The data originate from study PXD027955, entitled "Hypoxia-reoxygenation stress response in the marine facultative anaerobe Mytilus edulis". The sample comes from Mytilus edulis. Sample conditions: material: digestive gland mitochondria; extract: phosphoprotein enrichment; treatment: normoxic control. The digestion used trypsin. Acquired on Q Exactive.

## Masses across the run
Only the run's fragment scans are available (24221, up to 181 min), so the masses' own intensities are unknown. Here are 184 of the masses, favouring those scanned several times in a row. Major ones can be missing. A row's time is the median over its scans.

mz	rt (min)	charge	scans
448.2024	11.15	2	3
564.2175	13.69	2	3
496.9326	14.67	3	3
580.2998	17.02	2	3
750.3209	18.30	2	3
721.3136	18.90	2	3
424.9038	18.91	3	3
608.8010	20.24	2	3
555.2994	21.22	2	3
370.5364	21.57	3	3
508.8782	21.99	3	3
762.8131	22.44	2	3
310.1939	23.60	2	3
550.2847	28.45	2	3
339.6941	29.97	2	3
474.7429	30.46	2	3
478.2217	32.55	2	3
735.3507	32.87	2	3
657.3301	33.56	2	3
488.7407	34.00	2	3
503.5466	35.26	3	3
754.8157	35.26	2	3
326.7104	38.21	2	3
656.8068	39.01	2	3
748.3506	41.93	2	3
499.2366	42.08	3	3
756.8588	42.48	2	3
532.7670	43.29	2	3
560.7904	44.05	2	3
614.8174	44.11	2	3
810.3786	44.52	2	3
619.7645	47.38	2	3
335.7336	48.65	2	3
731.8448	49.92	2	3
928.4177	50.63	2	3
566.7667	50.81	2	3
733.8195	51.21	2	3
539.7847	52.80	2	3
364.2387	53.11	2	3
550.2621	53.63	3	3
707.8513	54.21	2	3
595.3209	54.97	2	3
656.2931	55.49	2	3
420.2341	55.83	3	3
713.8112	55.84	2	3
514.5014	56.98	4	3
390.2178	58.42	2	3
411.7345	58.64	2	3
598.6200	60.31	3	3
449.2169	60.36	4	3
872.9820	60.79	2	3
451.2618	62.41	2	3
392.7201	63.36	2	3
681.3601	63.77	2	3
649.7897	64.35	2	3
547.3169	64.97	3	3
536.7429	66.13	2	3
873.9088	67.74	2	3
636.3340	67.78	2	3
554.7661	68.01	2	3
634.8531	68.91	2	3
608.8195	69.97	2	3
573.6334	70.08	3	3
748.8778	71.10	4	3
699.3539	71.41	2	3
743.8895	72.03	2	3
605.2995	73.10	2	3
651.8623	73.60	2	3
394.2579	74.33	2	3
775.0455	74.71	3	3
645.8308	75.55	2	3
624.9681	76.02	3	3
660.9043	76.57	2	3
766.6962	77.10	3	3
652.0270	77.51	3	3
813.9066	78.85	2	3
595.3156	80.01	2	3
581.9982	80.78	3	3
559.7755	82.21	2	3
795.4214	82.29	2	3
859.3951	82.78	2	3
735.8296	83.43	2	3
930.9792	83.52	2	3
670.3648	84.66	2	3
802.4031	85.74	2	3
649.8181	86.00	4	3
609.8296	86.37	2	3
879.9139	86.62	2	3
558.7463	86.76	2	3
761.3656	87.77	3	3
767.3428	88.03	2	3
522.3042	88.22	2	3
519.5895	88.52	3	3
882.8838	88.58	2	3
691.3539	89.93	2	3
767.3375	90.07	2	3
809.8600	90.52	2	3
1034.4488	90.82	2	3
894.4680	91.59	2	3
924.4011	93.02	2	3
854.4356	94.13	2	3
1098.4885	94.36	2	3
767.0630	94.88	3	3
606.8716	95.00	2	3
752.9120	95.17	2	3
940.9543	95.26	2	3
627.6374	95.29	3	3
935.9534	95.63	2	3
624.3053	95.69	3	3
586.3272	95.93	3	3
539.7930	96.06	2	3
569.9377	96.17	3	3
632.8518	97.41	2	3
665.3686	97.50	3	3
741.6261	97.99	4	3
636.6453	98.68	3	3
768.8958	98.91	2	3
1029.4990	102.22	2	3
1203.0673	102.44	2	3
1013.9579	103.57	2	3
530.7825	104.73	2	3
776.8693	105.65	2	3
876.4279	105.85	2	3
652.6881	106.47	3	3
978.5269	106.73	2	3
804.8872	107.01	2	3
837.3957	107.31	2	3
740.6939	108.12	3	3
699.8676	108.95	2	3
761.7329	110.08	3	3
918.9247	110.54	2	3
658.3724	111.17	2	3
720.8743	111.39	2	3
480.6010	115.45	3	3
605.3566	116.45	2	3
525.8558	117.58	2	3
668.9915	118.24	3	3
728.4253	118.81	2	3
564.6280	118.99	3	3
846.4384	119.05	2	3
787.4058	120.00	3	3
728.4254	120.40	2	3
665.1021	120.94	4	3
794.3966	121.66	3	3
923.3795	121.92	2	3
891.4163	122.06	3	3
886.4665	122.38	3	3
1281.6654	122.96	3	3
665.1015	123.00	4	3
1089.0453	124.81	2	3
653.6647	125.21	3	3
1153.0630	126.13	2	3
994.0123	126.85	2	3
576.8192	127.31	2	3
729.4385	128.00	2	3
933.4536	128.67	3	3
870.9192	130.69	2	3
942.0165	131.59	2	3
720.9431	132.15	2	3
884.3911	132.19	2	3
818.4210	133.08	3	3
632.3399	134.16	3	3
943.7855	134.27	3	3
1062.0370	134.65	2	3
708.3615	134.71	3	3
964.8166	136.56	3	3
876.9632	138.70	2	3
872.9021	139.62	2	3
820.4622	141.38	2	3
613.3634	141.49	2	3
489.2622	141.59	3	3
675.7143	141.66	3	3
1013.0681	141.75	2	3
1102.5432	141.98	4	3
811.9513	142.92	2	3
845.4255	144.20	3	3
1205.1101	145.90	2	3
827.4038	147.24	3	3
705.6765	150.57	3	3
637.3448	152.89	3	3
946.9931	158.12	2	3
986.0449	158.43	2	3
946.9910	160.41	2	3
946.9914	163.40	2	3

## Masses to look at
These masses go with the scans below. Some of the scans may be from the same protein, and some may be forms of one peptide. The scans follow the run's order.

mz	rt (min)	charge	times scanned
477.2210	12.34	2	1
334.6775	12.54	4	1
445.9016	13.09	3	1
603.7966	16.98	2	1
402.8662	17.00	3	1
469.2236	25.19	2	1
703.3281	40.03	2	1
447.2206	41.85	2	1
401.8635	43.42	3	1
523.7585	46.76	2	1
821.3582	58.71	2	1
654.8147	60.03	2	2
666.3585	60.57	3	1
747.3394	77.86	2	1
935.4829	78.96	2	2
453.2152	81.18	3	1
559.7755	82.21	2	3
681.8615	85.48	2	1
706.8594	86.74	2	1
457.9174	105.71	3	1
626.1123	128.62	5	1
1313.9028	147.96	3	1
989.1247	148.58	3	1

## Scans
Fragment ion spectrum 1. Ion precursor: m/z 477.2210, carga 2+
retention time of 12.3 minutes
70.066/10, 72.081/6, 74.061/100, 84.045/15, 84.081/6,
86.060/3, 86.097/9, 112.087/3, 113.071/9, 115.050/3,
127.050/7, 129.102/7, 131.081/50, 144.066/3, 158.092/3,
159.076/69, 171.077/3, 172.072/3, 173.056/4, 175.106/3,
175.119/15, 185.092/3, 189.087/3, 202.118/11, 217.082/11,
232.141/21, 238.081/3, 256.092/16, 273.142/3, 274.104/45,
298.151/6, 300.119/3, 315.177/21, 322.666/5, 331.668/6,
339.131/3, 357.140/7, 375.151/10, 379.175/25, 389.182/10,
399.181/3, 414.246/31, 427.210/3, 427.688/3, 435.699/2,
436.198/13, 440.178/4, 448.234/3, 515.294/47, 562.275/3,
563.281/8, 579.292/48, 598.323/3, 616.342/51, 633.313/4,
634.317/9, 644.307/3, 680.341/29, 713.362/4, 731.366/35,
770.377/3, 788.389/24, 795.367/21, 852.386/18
Peaks accounted for: 175.119 = y1 +R, 232.141 = y2 +G, 379.175 = y3 +M[Oxidation], 579.292 = y5 +TV, 680.341 = y6 +T, 795.367 = y7 +D, 852.386 = y8 +G, 159.076 = b2 +TG, 274.104 = b3 +D, 375.151 = b4 +T, 158.092 = y1-NH3, 315.177 = y3-CH4SO, 414.246 = y4-CH4SO, 515.294 = y5-CH4SO, 616.342 = y6-CH4SO, 331.668 = y6-H2O++, 731.366 = y7-CH4SO, 389.182 = y7-H2O++, 788.389 = y8-CH4SO, 256.092 = b3-H2O, 357.140 = b4-H2O, 74.061 = a1, 131.081 = a2, 173.056 = int. GD, 189.087 = int. DT-CO, 217.082 = int. DT, 72.081 = imm V, 112.087 = imm R-NH3
Sequence: TGDTTVM[Oxidation]GR (99%)

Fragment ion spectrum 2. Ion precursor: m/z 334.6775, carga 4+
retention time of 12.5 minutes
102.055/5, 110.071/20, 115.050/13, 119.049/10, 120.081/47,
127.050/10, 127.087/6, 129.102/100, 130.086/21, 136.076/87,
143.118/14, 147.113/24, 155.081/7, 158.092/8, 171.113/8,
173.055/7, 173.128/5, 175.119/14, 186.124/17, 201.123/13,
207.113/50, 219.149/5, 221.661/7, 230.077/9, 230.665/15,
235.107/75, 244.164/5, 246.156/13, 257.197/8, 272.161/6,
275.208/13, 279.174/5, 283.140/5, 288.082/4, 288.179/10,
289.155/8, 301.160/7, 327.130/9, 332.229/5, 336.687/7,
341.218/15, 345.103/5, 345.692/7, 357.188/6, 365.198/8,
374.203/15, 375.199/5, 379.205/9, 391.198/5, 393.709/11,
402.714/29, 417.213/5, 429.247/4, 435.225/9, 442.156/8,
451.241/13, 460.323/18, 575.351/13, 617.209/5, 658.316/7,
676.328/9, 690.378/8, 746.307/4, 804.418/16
Peaks accounted for: 147.113 = y1 +K, 275.208 = y2 +K, 460.323 = y4 +GK, 230.665 = y4++, 575.351 = y5 +D, 288.179 = y5++, 690.378 = y6 +D, 345.692 = y6++, 374.203 = y7++ +G, 804.418 = y8 +G, 402.714 = y8++, 451.241 = y9++ +P, 301.160 = y9+++, 235.107 = b2 +YA, 435.225 = b4 +VT, 129.102 = y1-H2O, 130.086 = y1-NH3, 257.197 = y2-H2O, 279.174 = y5-H2O++, 336.687 = y6-H2O++, 365.198 = y7-H2O++, 393.709 = y8-H2O++, 417.213 = b4-H2O, 207.113 = a2, 115.050 = int. GG, 127.087 = int. PG-CO, 143.118 = int. AV-CO, 155.081 = int. PG, 171.113 = int. AV, 173.055 = int. GD, 173.128 = int. VT-CO, 186.124 = int. GK, 201.123 = int. VT, 230.077 = int. GGD, 272.161 = int. AVT, 288.082 = int. GDD, 327.130 = int. PGGD, 345.103 = int. GGDD, 429.247 = int. DGKK, 442.156 = int. PGGDD, 136.076 = imm Y
Sequence: YAVTPGGDDGKKK (99%)

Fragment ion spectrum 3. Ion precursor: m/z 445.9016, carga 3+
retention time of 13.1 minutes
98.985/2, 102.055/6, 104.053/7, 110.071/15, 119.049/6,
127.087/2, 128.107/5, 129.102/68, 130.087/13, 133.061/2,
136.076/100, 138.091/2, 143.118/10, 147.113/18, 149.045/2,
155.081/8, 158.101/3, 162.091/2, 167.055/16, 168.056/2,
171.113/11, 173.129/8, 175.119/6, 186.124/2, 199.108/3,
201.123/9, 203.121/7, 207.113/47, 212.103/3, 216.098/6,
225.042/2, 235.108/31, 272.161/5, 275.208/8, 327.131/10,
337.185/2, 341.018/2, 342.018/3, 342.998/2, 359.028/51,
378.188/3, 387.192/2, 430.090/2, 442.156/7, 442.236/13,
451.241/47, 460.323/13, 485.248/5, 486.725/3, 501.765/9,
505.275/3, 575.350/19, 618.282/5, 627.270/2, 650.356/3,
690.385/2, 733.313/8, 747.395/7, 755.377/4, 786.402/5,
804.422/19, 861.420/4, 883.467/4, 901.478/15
Same neutral mass as scan 2, at another charge. Shared peaks include scan 2's b2, y1, y2, y4, y5, y6, y8 and y9++.
Peaks accounted for: 147.113 = y1 +K, 275.208 = y2 +K, 460.323 = y4 +GK, 575.350 = y5 +D, 690.385 = y6 +D, 747.395 = y7 +G, 804.422 = y8 +G, 901.478 = y9 +P, 451.241 = y9++, 501.765 = y10++ +T, 235.108 = b2 +YA, 129.102 = y1-H2O, 130.087 = y1-NH3, 337.185 = y6-NH3++, 786.402 = y8-H2O, 883.467 = y9-H2O, 442.236 = y9-H2O++, 207.113 = a2, 127.087 = int. PG-CO, 143.118 = int. AV-CO, 155.081 = int. PG, 171.113 = int. AV, 173.129 = int. VT-CO, 186.124 = int. GK, 199.108 = int. TP, 201.123 = int. VT, 212.103 = int. PGG, 272.161 = int. AVT, 327.131 = int. PGGD, 442.156 = int. PGGDD, 136.076 = imm Y
Sequence: YAVTPGGDDGKKK (99%)

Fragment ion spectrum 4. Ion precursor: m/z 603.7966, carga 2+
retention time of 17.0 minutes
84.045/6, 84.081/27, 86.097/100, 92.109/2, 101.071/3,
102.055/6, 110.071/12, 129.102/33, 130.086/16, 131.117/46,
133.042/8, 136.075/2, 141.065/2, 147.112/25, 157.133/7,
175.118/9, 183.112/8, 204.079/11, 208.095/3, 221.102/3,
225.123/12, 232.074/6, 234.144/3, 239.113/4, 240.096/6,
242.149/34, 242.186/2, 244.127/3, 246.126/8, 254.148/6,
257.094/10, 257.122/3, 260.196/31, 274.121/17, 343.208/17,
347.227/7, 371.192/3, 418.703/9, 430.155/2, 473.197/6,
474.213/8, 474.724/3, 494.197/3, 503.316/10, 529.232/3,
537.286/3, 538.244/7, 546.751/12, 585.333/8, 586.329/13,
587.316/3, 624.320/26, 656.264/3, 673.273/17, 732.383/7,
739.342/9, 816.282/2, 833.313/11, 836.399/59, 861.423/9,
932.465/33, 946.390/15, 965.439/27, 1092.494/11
Peaks accounted for: 175.118 = y1 +R, 343.208 = y3 +PA, 537.286 = y5 +GH, 624.320 = y6 +S, 739.342 = y7 +D, 836.399 = y8 +P, 418.703 = y8++, 965.439 = y9 +E, 242.149 = b2 +LQ, 371.192 = b3 +E, 538.244 = y10-H2O++, 225.123 = b2-NH3, 494.197 = int. PDSGH, 84.045 = imm E-H2O, 86.097 = imm L/I, 101.071 = imm Q, 102.055 = imm E, 110.071 = imm H
Sequence: LQEPDSGHPAR (98%)
Looks chimeric with: IC[Carbamidomethyl]AENDKDIK/2 at m/z 603.30, with 147.112 = y1, 260.196 = y2, 274.121 = b2, 503.316 = y4, 732.383 = y6, 861.423 = y7, 932.465 = y8, 946.390 = b8, 1092.494 = y9

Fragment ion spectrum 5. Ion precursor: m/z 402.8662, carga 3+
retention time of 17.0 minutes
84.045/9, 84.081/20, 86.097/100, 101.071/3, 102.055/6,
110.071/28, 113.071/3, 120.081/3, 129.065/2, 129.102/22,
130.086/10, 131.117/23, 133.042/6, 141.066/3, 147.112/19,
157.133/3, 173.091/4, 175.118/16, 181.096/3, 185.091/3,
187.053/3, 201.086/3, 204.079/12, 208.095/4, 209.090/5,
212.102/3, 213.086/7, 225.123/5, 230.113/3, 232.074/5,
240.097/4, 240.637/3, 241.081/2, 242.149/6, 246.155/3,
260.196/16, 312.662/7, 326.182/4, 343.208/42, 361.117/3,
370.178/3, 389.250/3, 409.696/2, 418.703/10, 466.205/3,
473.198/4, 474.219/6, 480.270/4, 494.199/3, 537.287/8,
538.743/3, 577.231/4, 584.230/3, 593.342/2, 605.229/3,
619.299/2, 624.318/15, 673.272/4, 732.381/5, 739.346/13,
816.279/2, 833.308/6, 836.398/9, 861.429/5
Same neutral mass as scan 4, in a different charge state and at about the same time. Shared peaks include that scan's b2, y1, y3, y5, y6, y7, y8 and y8++.
Peaks accounted for: 175.118 = y1 +R, 246.155 = y2 +A, 343.208 = y3 +P, 480.270 = y4 +H, 240.637 = y4++, 537.287 = y5 +G, 624.318 = y6 +S, 312.662 = y6++, 739.346 = y7 +D, 370.178 = y7++, 836.398 = y8 +P, 418.703 = y8++, 242.149 = b2 +LQ, 326.182 = y3-NH3, 409.696 = y8-H2O++, 474.219 = y9-H2O++, 538.743 = y10-NH3++, 225.123 = b2-NH3, 185.091 = int. PD-CO, 213.086 = int. PD, 494.199 = int. PDSGH, 84.045 = imm E-H2O, 86.097 = imm L/I, 101.071 = imm Q, 102.055 = imm E, 110.071 = imm H
Sequence: LQEPDSGHPAR (99%)

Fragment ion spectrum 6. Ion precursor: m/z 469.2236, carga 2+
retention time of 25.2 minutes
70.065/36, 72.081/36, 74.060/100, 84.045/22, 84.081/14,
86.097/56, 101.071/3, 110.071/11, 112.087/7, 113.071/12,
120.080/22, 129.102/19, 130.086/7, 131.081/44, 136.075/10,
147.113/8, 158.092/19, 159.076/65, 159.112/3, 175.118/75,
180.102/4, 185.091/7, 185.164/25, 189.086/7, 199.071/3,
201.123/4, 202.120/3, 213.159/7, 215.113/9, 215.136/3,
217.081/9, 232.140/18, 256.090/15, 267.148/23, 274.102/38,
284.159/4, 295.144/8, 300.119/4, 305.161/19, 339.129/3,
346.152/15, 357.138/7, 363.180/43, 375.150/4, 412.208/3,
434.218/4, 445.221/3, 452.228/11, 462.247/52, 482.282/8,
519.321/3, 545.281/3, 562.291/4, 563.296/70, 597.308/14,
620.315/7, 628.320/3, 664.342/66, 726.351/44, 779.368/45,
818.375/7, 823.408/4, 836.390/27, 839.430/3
Against scan 1, this peptide measures about 15.99 Da lighter. Recurring here: scan 1's b2, b3, b4, y1 and y2. Moved by the same mass: scan 1's y3 to 363.180, y5 to 563.296, y6 to 664.342, y7 to 779.368, y8 to 836.390.
Peaks accounted for: 175.118 = y1 +R, 232.140 = y2 +G, 363.180 = y3 +M, 462.247 = y4 +V, 563.296 = y5 +T, 664.342 = y6 +T, 779.368 = y7 +D, 836.390 = y8 +G, 159.076 = b2 +TG, 274.102 = b3 +D, 375.150 = b4 +T, 158.092 = y1-NH3, 215.113 = y2-NH3, 346.152 = y3-NH3, 445.221 = y4-NH3, 545.281 = y5-H2O, 818.375 = y8-H2O, 256.090 = b3-H2O, 357.138 = b4-H2O, 74.060 = a1, 131.081 = a2, 189.086 = int. DT-CO, 199.071 = int. DT-H2O, 201.123 = int. TV, 217.081 = int. DT, 72.081 = imm V, 112.087 = imm R-NH3
Sequence: TGDTTVMGR (99%)

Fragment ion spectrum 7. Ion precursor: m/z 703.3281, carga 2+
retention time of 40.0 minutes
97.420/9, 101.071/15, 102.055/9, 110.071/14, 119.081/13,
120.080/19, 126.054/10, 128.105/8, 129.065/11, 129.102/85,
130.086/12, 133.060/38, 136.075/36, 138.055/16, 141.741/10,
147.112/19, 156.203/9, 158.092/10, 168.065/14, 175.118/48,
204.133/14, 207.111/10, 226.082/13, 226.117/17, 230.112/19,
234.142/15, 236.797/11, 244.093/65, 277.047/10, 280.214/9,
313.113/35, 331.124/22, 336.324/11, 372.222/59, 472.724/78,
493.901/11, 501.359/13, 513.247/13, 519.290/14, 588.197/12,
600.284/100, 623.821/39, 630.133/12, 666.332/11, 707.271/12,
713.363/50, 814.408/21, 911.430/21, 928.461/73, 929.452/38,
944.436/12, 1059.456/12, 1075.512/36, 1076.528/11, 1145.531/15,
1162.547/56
Peaks accounted for: 175.118 = y1 +R, 513.247 = y5, 600.284 = y6 +S, 713.363 = y7 +L, 814.408 = y8 +T, 928.461 = y9 +N, 1075.512 = y10 +F, 1162.547 = y11 +S, 244.093 = b2 +DQ, 331.124 = b3 +S, 158.092 = y1-NH3, 911.430 = y9-NH3, 1145.531 = y11-NH3, 226.082 = b2-H2O, 313.113 = b3-H2O, 101.071 = imm Q, 110.071 = imm H, 120.080 = imm F
Sequence: DQSFNTLSGSGHR (99%)

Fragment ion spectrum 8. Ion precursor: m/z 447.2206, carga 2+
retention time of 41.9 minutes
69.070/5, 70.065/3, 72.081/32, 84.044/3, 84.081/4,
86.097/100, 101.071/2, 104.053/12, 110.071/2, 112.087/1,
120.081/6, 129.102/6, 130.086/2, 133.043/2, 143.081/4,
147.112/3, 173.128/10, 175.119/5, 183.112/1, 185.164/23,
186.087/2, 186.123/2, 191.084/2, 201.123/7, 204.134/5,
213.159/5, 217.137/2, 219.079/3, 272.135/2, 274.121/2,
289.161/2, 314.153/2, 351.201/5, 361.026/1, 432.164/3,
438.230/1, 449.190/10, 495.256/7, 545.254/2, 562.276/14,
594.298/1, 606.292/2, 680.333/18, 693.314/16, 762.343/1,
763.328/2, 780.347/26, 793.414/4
Peaks accounted for: 175.119 = y1 +R, 289.161 = y2 +N, 449.190 = y3 +C[Carbamidomethyl], 562.276 = y4 +L, 693.314 = y5 +M, 780.347 = y6 +S, 201.123 = b2 +IS, 272.135 = y2-NH3, 432.164 = y3-NH3, 545.254 = y4-NH3, 762.343 = y6-H2O, 763.328 = y6-NH3, 183.112 = b2-H2O, 314.153 = b3-H2O, 173.128 = a2, 191.084 = int. SM-CO, 219.079 = int. SM, 274.121 = int. LC[Carbamidomethyl], 86.097 = imm L/I, 104.053 = imm M, 112.087 = imm R-NH3, 133.043 = imm C(cam)
Sequence: ISMLC[Carbamidomethyl]NR (99%)
Looks chimeric with: VLGQGSFGK/2 at m/z 446.75, with 147.112 = y1, 204.134 = y2, 213.159 = b2, 351.201 = y3, 495.256 = y5, 680.333 = y7, 793.414 = y8

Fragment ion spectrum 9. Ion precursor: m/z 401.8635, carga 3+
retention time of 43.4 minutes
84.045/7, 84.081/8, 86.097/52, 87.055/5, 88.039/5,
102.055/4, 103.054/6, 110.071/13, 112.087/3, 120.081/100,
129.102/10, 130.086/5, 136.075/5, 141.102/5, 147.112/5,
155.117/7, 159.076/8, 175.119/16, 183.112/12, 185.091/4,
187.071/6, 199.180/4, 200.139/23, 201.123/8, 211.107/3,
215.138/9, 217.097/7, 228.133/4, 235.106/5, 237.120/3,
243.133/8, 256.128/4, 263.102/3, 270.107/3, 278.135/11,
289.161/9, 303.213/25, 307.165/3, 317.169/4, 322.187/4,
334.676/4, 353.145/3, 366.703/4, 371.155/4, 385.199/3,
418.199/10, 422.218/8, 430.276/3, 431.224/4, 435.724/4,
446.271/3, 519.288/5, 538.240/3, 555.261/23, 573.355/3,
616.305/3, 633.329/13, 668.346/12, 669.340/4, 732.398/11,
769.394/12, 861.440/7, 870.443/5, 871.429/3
Peaks accounted for: 175.119 = y1 +R, 289.161 = y2 +N, 418.199 = y3 +E, 555.261 = y4 +H, 278.135 = y4++, 668.346 = y5 +L, 334.676 = y5++, 769.394 = y6 +T, 385.199 = y6++, 870.443 = y7 +T, 435.724 = y7++, 263.102 = b2 +FD, 538.240 = y4-NH3, 235.106 = a2, 159.076 = int. DA-CO, 187.071 = int. DA, 215.138 = int. TL, 84.045 = imm E-H2O, 86.097 = imm L/I, 87.055 = imm N, 88.039 = imm D, 102.055 = imm E, 110.071 = imm H, 112.087 = imm R-NH3, 120.081 = imm F
Sequence: FDATTLHENR (99%)
Looks chimeric with: NLIEVNTDKR/3 at m/z 401.22, with 228.133 = b2, 303.213 = y2, 519.288 = y4, 633.329 = y5, 732.398 = y6, 861.440 = y7

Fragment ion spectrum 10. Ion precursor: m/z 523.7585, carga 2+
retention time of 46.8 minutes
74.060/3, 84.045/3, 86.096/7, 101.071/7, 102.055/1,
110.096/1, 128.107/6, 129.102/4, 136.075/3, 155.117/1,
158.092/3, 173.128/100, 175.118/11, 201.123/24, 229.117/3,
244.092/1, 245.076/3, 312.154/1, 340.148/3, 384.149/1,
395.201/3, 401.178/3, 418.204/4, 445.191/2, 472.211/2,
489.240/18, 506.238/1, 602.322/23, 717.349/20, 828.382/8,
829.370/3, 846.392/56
Peaks accounted for: 175.118 = y1 +R, 418.204 = y3 +NE, 489.240 = y4 +A, 602.322 = y5 +I, 717.349 = y6 +D, 846.392 = y7 +E, 201.123 = b2 +TV, 445.191 = b4 +ED, 158.092 = y1-NH3, 401.178 = y3-NH3, 472.211 = y4-NH3, 828.382 = y7-H2O, 829.370 = y7-NH3, 312.154 = b3-H2O, 74.060 = a1, 173.128 = a2, 229.117 = int. VE, 244.092 = int. NE, 245.076 = int. ED, 84.045 = imm E-H2O, 86.096 = imm L/I, 102.055 = imm E
Sequence: TVEDIANER (99%)

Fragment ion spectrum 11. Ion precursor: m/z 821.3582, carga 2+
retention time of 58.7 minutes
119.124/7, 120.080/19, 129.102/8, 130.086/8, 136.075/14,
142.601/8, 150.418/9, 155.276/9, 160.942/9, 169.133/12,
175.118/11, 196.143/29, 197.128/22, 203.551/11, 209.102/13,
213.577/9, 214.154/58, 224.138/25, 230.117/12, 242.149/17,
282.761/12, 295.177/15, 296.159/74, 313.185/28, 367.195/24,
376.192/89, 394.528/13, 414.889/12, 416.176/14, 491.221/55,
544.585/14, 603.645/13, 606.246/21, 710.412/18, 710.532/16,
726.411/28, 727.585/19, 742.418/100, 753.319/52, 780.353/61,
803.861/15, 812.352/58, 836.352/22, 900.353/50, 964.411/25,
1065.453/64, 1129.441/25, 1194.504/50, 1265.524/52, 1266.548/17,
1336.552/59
Peaks accounted for: 175.118 = y1 +R, 376.192 = y4 +GSG, 491.221 = y5 +D, 606.246 = y6 +D, 753.319 = y7 +F, 900.353 = y8 +M[Oxidation], 1129.441 = y10 +TQ, 242.149 = b2 +QL, 313.185 = b3 +A, 1266.548 = b11, 836.352 = y8-CH4SO, 964.411 = y9-CH4SO, 1065.453 = y10-CH4SO, 1194.504 = y11-CH4SO, 224.138 = b2-H2O, 295.177 = b3-H2O, 296.159 = b3-NH3, 367.195 = b4-NH3, 214.154 = a2, 812.352 = prec-H2O++, 120.080 = imm F
Sequence: QLAAETQM[Oxidation]FDDGSGR (99%)

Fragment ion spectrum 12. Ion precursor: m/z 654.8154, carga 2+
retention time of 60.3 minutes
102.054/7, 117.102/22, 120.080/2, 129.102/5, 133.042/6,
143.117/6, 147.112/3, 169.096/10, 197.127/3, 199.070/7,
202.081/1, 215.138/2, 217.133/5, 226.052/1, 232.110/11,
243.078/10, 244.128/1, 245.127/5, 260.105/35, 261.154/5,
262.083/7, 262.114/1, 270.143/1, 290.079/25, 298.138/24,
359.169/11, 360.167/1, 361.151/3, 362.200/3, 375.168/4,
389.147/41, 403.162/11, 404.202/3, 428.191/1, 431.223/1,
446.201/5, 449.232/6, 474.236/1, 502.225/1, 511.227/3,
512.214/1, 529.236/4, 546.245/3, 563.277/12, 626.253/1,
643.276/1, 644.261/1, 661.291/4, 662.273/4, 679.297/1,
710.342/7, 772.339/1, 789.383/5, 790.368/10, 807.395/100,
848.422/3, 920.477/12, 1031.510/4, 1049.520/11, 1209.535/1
Peaks accounted for: 147.112 = y1 +K, 261.154 = y2 +N, 362.200 = y3 +T, 449.232 = y4 +S, 563.277 = y5 +N, 710.342 = y6 +F, 807.395 = y7 +P, 404.202 = y7++, 920.477 = y8 +I, 1049.520 = y9 +E, 260.105 = b2 +VC[Carbamidomethyl], 389.147 = b3 +E, 502.225 = b4 +I, 129.102 = y1-H2O, 244.128 = y2-NH3, 431.223 = y4-H2O, 546.245 = y5-NH3, 789.383 = y7-H2O, 790.368 = y7-NH3, 1031.510 = y9-H2O, 232.110 = a2, 361.151 = a3, 474.236 = a4, 202.081 = int. NS, 217.133 = int. PF-CO, 245.127 = int. PF, 262.083 = int. C[Carbamidomethyl]E-CO, 290.079 = int. C[Carbamidomethyl]E, 359.169 = int. PFN, 403.162 = int. C[Carbamidomethyl]EI, 446.201 = int. PFNS, 661.291 = int. PFNSTN, 102.054 = imm E, 120.080 = imm F, 133.042 = imm C(cam)
Sequence: VC[Carbamidomethyl]EIPFNSTNK (99%)

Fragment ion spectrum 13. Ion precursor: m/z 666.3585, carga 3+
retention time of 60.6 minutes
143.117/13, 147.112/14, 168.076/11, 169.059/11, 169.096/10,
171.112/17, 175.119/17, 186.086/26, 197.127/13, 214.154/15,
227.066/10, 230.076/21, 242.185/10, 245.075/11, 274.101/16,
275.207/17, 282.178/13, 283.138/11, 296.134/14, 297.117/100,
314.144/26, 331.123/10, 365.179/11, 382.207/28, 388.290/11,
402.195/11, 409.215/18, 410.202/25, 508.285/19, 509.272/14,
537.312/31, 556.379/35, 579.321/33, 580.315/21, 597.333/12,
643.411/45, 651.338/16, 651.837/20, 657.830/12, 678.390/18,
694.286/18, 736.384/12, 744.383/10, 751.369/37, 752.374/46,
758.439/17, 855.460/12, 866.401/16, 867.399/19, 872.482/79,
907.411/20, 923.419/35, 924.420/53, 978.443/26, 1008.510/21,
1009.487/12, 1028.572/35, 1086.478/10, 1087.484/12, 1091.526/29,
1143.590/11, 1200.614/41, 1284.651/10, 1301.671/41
Peaks accounted for: 147.112 = y1 +K, 275.207 = y2 +K, 388.290 = y3 +L, 556.379 = y5 +PA, 643.411 = y6 +S, 758.439 = y7 +D, 872.482 = y8 +N, 1028.572 = y10 +GV, 1143.590 = y11 +D, 1200.614 = y12 +G, 1301.671 = y13 +T, 651.338 = y13++, 736.384 = y15++ +AV, 186.086 = b2 +QG, 314.144 = b3 +Q, 597.333 = b6 +IVA, 855.460 = y8-NH3, 1284.651 = y13-NH3, 168.076 = b2-H2O, 169.059 = b2-NH3, 296.134 = b3-H2O, 297.117 = b3-NH3, 409.215 = b4-H2O, 410.202 = b4-NH3, 508.285 = b5-H2O, 509.272 = b5-NH3, 579.321 = b6-H2O, 678.390 = b7-H2O, 1008.510 = b11-H2O, 1009.487 = b11-NH3, 143.117 = int. VA-CO, 169.096 = int. PA, 171.112 = int. VA, 230.076 = int. ND, 242.185 = int. LK, 274.101 = int. TGD, 282.178 = int. PAL, 331.123 = int. TGDG, 651.837 = y13++ iso1
Sequence: QGQIVAVTGDGVNDSPALKK (99%)

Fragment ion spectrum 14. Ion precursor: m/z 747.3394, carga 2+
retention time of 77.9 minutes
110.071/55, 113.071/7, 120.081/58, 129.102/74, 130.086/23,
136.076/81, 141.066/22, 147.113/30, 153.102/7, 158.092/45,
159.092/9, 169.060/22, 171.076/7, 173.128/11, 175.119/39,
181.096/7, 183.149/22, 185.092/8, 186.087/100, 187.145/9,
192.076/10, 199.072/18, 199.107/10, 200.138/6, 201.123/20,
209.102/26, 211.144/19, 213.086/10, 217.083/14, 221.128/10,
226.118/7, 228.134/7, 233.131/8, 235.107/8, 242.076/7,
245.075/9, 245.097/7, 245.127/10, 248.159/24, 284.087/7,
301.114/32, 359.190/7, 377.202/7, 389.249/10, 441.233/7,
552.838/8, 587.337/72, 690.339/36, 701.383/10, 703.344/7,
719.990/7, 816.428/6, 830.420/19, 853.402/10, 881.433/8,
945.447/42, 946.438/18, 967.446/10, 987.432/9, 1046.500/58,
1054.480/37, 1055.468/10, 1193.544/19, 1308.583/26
Peaks accounted for: 147.113 = y1 +K, 248.159 = y2 +T, 377.202 = y3 +E, 587.337 = y5 +PL, 701.383 = y6 +N, 830.420 = y7 +E, 945.447 = y8 +N[Deamidated], 1046.500 = y9 +T, 1308.583 = y11 +DF, 186.087 = b2 +NA, 301.114 = b3 +D, 129.102 = y1-H2O, 130.086 = y1-NH3, 359.190 = y3-H2O, 169.060 = b2-NH3, 284.087 = b3-NH3, 158.092 = a2, 183.149 = int. PL-CO, 199.072 = int. TN[Deamidated]-H2O, 211.144 = int. PL, 217.083 = int. TN[Deamidated], 245.075 = int. N[Deamidated]E, 441.233 = int. PLET, 120.081 = imm F
Sequence: NADFTN[Deamidated]ENPLETK (99%)

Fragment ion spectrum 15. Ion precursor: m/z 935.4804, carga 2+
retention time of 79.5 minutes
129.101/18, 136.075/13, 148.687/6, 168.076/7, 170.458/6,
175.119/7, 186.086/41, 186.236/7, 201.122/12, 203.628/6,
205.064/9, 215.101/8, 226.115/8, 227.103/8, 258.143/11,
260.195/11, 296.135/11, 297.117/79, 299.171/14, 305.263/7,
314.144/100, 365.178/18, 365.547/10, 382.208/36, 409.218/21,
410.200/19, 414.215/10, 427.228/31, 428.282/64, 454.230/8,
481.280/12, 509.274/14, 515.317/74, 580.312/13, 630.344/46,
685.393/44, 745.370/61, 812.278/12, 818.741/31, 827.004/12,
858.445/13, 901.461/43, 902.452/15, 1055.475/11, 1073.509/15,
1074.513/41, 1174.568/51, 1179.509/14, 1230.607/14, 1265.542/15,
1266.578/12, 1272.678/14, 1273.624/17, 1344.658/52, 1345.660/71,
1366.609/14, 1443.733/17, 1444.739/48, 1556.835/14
Against scan 13, the neutral mass is about 127.11 Da lighter. Shared peaks include scan 13's b2 and b3. Shifted by that mass: that scan's y8 to 745.370 (y7 here), y10 to 901.461 (y9 here), y12 to 1073.509 (y11 here).
Peaks accounted for: 260.195 = y2 +LK, 428.282 = y4 +PA, 515.317 = y5 +S, 630.344 = y6 +D, 745.370 = y7 +N[Deamidated], 901.461 = y9 +GV, 1073.509 = y11 +GD, 1273.624 = y13 +VT, 1344.658 = y14 +A, 1443.733 = y15 +V, 186.086 = b2 +QG, 314.144 = b3 +Q, 427.228 = b4 +I, 129.101 = y1-H2O, 168.076 = b2-H2O, 296.135 = b3-H2O, 297.117 = b3-NH3, 409.218 = b4-H2O, 410.200 = b4-NH3, 509.274 = b5-NH3, 580.312 = b6-NH3, 201.122 = int. VT, 215.101 = int. VN[Deamidated], 258.143 = int. VTG, 299.171 = int. GQI, 1345.660 = y14 iso1
Sequence: QGQIVAVTGDGVN[Deamidated]DSPALK (99%)

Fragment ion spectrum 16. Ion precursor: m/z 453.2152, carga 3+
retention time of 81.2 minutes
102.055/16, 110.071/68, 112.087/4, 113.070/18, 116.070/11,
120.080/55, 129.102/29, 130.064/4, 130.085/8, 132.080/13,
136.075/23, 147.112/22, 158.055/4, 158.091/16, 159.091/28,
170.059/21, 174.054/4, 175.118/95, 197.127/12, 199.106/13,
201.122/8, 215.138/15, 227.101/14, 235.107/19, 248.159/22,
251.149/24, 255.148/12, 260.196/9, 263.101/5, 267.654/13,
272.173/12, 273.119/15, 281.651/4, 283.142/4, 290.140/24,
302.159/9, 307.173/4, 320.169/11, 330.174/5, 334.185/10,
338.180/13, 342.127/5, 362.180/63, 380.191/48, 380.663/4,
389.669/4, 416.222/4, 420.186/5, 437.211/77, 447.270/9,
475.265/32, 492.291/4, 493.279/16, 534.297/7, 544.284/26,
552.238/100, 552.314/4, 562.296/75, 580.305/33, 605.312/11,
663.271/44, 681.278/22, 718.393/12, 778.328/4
Peaks accounted for: 175.118 = y1 +R, 290.140 = y2 +D, 437.211 = y3 +F, 552.238 = y4 +D, 681.278 = y5 +E, 778.328 = y6 +P, 389.669 = y6++, 380.191 = b3 +EIH, 580.305 = b5 +LS, 158.091 = y1-NH3, 273.119 = y2-NH3, 420.186 = y3-NH3, 663.271 = y5-H2O, 380.663 = y6-H2O++, 362.180 = b3-H2O, 475.265 = b4-H2O, 562.296 = b5-H2O, 281.651 = b5-H2O++, 330.174 = b6-H2O++, 102.055 = a1, 215.138 = a2, 552.314 = a5, 199.106 = int. PE-CO, 201.122 = int. LS, 227.101 = int. PE, 235.107 = int. DF-CO, 251.149 = int. IH, 263.101 = int. DF, 320.169 = int. HLS-H2O, 338.180 = int. HLS, 342.127 = int. PED, 110.071 = imm H, 112.087 = imm R-NH3, 120.080 = imm F
Sequence: EIHLSPEDFDR (99%)

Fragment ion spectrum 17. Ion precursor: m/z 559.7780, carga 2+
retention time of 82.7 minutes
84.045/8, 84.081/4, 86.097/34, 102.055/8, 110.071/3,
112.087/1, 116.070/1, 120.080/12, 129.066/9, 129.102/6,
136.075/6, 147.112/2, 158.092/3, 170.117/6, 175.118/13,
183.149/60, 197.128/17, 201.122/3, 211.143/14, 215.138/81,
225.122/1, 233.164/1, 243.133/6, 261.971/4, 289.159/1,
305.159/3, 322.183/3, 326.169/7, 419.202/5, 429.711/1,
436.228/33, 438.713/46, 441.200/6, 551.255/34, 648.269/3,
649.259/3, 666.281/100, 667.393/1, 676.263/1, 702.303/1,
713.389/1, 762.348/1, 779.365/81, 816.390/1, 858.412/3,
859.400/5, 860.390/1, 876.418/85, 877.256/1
Peaks accounted for: 175.118 = y1 +R, 322.183 = y2 +F, 436.228 = y3 +N, 551.255 = y4 +D, 666.281 = y5 +D, 779.365 = y6 +L, 876.418 = y7 +P, 438.713 = y7++, 243.133 = b2 +EI, 158.092 = y1-NH3, 305.159 = y2-NH3, 419.202 = y3-NH3, 648.269 = y5-H2O, 649.259 = y5-NH3, 858.412 = y7-H2O, 429.711 = y7-H2O++, 225.122 = b2-H2O, 102.055 = a1, 215.138 = a2, 183.149 = int. IP-CO, 211.143 = int. IP, 326.169 = int. PLD, 702.303 = int. PLDDNF, 84.045 = imm E-H2O, 86.097 = imm L/I, 112.087 = imm R-NH3, 120.080 = imm F
Sequence: EIPLDDNFR (99%)

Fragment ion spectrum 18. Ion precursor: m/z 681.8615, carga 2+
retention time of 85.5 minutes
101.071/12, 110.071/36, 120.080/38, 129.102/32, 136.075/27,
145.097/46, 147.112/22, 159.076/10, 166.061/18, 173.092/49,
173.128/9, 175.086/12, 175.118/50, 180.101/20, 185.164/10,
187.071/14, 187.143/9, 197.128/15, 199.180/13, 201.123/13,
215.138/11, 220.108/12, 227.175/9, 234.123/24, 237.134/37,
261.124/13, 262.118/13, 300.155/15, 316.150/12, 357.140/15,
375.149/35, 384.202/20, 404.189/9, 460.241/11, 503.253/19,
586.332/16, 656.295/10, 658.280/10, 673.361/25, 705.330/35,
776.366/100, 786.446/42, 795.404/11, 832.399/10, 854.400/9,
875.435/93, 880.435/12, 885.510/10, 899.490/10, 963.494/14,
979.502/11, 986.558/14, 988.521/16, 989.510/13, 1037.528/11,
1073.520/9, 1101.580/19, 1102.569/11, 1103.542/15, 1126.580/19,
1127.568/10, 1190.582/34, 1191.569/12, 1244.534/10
Peaks accounted for: 175.118 = y1 +R, 586.332 = y5, 673.361 = y6 +S, 786.446 = y7 +L, 885.510 = y8 +V, 986.558 = y9 +T, 1101.580 = y10 +D, 262.118 = b2 +NF, 234.123 = a2, 120.080 = imm F
Sequence: NFDTVLSPSNIR (85%)

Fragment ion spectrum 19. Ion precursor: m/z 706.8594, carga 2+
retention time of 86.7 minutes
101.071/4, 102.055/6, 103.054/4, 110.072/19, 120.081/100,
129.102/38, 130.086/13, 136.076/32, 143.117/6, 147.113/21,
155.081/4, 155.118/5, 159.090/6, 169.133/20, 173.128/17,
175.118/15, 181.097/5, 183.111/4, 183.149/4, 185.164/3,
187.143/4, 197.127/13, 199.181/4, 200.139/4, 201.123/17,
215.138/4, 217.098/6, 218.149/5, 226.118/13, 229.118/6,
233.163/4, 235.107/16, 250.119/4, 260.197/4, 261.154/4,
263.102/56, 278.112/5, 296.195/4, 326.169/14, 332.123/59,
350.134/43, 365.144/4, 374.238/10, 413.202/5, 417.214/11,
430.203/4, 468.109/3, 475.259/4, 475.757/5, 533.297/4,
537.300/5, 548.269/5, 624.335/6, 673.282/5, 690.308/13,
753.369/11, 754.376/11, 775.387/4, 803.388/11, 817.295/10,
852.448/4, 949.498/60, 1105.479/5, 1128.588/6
Peaks accounted for: 147.113 = y1 +K, 260.197 = y2 +I, 374.238 = y3 +N, 537.300 = y4 +Y, 624.335 = y5 +S, 753.369 = y6 +E, 852.448 = y7 +V, 949.498 = y8 +P, 263.102 = b2 +FD, 350.134 = b3 +S, 129.102 = y1-H2O, 130.086 = y1-NH3, 332.123 = b3-H2O, 235.107 = a2, 169.133 = int. PV-CO, 173.128 = int. SI-CO, 183.111 = int. SI-H2O, 197.127 = int. PV, 201.123 = int. SI, 229.118 = int. VE, 250.119 = int. YN-CO, 278.112 = int. YN, 326.169 = int. PVE, 365.144 = int. SYN, 413.202 = int. DSIP, 690.308 = int. PVESYN, 102.055 = imm E, 120.081 = imm F, 136.076 = imm Y, 754.376 = y6 iso1
Sequence: FDSIPVESYNIK as its M+1 isotope (99%)

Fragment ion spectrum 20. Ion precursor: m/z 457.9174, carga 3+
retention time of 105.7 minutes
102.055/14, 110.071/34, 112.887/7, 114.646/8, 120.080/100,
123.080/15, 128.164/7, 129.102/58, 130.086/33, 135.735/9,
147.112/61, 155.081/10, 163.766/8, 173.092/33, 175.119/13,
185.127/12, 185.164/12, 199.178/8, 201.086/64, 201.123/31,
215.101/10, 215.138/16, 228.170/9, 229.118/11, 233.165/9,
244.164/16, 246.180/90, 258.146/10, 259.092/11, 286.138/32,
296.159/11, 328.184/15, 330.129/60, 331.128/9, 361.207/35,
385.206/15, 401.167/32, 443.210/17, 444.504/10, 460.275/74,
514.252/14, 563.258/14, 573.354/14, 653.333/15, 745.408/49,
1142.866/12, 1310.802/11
Peaks accounted for: 147.112 = y1 +K, 246.180 = y2 +V, 361.207 = y3 +D, 460.275 = y4 +V, 573.354 = y5 +I, 745.408 = y7 +GD, 201.086 = b2 +AE, 330.129 = b3 +E, 443.210 = b4 +I, 514.252 = b5 +A, 129.102 = y1-H2O, 130.086 = y1-NH3, 228.170 = y2-H2O, 173.092 = a2, 185.127 = int. IA, 201.123 = int. DI-CO, 215.101 = int. VD, 229.118 = int. DI, 259.092 = int. EE, 286.138 = int. LGD, 328.184 = int. DIV, 385.206 = int. GDIV, 102.055 = imm E
Sequence: AEEIALGDIVDVK (99%)

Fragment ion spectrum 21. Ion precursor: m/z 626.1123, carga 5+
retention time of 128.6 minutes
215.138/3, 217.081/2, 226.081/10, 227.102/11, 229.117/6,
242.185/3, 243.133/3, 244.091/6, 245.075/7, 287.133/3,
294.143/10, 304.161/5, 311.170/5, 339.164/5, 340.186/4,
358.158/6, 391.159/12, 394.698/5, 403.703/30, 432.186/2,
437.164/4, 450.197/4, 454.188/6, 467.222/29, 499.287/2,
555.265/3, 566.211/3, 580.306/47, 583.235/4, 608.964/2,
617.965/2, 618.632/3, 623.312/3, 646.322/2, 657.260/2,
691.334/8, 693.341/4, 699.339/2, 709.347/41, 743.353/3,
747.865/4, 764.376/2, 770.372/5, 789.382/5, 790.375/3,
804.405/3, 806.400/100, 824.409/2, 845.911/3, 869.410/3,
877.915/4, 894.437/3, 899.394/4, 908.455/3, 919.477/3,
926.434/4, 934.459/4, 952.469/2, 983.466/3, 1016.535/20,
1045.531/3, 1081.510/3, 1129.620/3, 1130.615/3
Peaks accounted for: 304.161 = y2 +ER, 467.222 = y3 +Y, 580.306 = y4 +L, 709.347 = y5 +E, 806.400 = y6 +P, 403.703 = y6++, 919.477 = y7 +L, 1016.535 = y8 +P, 1129.620 = y9 +I, 244.091 = b2 +EN, 287.133 = y2-NH3, 450.197 = y3-NH3, 691.334 = y5-H2O, 394.698 = y6-H2O++, 226.081 = b2-H2O, 339.164 = b3-H2O, 454.188 = b4-H2O, 583.235 = b5-H2O, 824.409 = b7-H2O, 952.469 = b8-H2O, 1081.510 = b9-H2O, 215.138 = int. EL-CO, 217.081 = int. DE-CO, 227.102 = int. PE, 229.117 = int. LD, 242.185 = int. LK, 243.133 = int. EL, 245.075 = int. DE, 340.186 = int. LPE, 358.158 = int. LDE, 499.287 = int. ELKQ, 1130.615 = y9 iso1
Sequence: ENLDELKQELEM[Oxidation]DEHKIPLPELYER (90%)

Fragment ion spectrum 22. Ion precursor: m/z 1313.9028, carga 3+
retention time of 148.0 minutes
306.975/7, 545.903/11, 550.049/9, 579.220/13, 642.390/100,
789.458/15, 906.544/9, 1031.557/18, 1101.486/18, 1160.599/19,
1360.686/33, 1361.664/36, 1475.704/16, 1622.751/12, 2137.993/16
Peaks accounted for: 642.390 = y6, 789.458 = y7 +F, 1031.557 = y9 +QN, 1160.599 = y10 +E, 1360.686 = y12 +AE, 1475.704 = y13 +D, 579.220 = int. PM[Oxidation]GYN
Sequence: VLGFC[Carbamidomethyl]DYFM[Oxidation]PSDQYPM[Oxidation]GYNFDAEEQNFPLSGLR (60%)

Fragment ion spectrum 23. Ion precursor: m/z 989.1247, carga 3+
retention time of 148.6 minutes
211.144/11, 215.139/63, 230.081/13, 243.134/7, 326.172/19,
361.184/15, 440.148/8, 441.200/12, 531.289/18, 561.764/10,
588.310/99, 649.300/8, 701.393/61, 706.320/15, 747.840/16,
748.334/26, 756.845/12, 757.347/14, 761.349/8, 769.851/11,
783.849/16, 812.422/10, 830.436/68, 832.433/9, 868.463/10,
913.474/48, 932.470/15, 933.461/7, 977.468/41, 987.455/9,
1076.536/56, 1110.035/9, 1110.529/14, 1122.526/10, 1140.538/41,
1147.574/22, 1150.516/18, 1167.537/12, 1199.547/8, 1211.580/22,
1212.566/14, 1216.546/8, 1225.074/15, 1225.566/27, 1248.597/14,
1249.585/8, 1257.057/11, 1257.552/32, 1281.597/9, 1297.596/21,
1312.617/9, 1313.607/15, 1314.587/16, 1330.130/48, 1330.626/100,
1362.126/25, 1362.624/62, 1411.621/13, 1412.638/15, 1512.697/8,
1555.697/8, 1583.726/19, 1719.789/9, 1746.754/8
Peaks accounted for: 361.184 = y3 +GER, 531.289 = y5 +GL, 588.310 = y6 +G, 701.393 = y7 +L, 830.436 = y8 +E, 977.468 = y9 +M[Oxidation], 1140.538 = y10 +Y, 1211.580 = y11 +A, 1312.617 = y12 +T, 1199.547 = y20++, 1257.057 = y21++ +D, 1313.607 = y22++ +L, 1362.126 = y23++ +P, 243.134 = b2 +EI, 812.422 = y8-H2O, 913.474 = y9-CH4SO, 1076.536 = y10-CH4SO, 1122.526 = y10-H2O, 561.764 = y10-H2O++, 1147.574 = y11-CH4SO, 1719.789 = y15-NH3, 1167.537 = y20-CH4SO++, 1281.597 = y22-CH4SO++, 1330.130 = y23-CH4SO++, 1212.566 = b10-NH3, 761.349 = b12-H2O++, 215.139 = a2, 211.144 = int. IP, 326.172 = int. PLD, 440.148 = int. YM[Oxidation]E, 441.200 = int. PLDD, 1257.552 = y21++ iso1, 1330.626 = y23-CH4SO++ iso1, 1362.624 = y23++ iso1
Sequence: EIPLDDNFREYFNTAYM[Oxidation]ELGGLGER (99%)

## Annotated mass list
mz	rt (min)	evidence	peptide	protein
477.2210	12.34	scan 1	TGDTTVM[Oxidation]GR	Sodium/potassium-transporting ATPase subunit alpha (A0A8S3QQF6)
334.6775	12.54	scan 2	YAVTPGGDDGKKK	Sodium/potassium-transporting ATPase subunit alpha (A0A8S3QQF6)
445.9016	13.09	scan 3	YAVTPGGDDGKKK	Sodium/potassium-transporting ATPase subunit alpha (A0A8S3QQF6)
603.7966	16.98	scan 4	LQEPDSGHPAR	HP domain-containing protein (A0A8S3SYM4)
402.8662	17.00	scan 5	LQEPDSGHPAR	HP domain-containing protein (A0A8S3SYM4)
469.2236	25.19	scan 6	TGDTTVMGR	Sodium/potassium-transporting ATPase subunit alpha (A0A8S3QQF6)
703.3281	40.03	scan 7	DQSFNTLSGSGHR	PepP (A0A8S3PZA3)
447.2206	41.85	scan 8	ISMLC[Carbamidomethyl]NR	Sodium/potassium-transporting ATPase subunit alpha (A0A8S3QQF6)
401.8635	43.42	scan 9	FDATTLHENR	HP domain-containing protein (A0A8S3SYM4)
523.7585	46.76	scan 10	TVEDIANER	Sodium/potassium-transporting ATPase subunit alpha (A0A8S3QQF6)
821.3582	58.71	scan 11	QLAAETQM[Oxidation]FDDGSGR	HP domain-containing protein (A0A8S3SYM4)
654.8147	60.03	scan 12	VC[Carbamidomethyl]EIPFNSTNK	Sodium/potassium-transporting ATPase subunit alpha (A0A8S3QQF6)
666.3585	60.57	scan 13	QGQIVAVTGDGVNDSPALKK	Sodium/potassium-transporting ATPase subunit alpha (A0A8S3QQF6)
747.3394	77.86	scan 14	NADFTN[Deamidated]ENPLETK	Sodium/potassium-transporting ATPase subunit alpha (A0A8S3QQF6)
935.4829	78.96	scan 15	QGQIVAVTGDGVN[Deamidated]DSPALK	Sodium/potassium-transporting ATPase subunit alpha (A0A8S3QQF6)
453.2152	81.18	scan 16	EIHLSPEDFDR	HP domain-containing protein (A0A8S3SYM4)
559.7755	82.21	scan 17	EIPLDDNFR	Sodium/potassium-transporting ATPase subunit alpha (A0A8S3QQF6)
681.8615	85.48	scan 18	NFDTVLSPSNIR	PepP (A0A8S3PZA3)
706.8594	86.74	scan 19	FDSIPVESYNIK as its M+1 isotope	PepP (A0A8S3PZA3)
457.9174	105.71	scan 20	AEEIALGDIVDVK	Sodium/potassium-transporting ATPase subunit alpha (A0A8S3QQF6)
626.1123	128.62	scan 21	ENLDELKQELEM[Oxidation]DEHKIPLPELYER	Sodium/potassium-transporting ATPase subunit alpha (A0A8S3QQF6)
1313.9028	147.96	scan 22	VLGFC[Carbamidomethyl]DYFM[Oxidation]PSDQYPM[Oxidation]GYNFDAEEQNFPLSGLR (uncertain)	Sodium/potassium-transporting ATPase subunit alpha (A0A8S3QQF6), if the peptide is right
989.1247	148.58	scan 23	EIPLDDNFREYFNTAYM[Oxidation]ELGGLGER	Sodium/potassium-transporting ATPase subunit alpha (A0A8S3QQF6)

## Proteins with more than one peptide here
- Scans 1, 2, 3, 6, 8, 10, 12, 13, 14, 15, 17, 20, 21 and 23: 12 peptides of Sodium/potassium-transporting ATPase subunit alpha (MEDL_12632, A0A8S3QQF6). These scans cover residues 20-32, 40-64, 192-204, 238-250, 271-279, 434-440, 487-497, 537-561, 650-658 and 718-737 of its 1033 residues. Scan 22 may belong here too.
- Scans 4, 5, 9, 11 and 16: 4 peptides of HP domain-containing protein (MEDL_37849, A0A8S3SYM4). These scans cover residues 118-142, 286-296 and 453-463 of its 490 residues.
- Scans 7, 18 and 19: 3 peptides of PepP (MEDL_2542, A0A8S3PZA3). These scans cover residues 25-36, 172-183 and 432-444 of its 717 residues.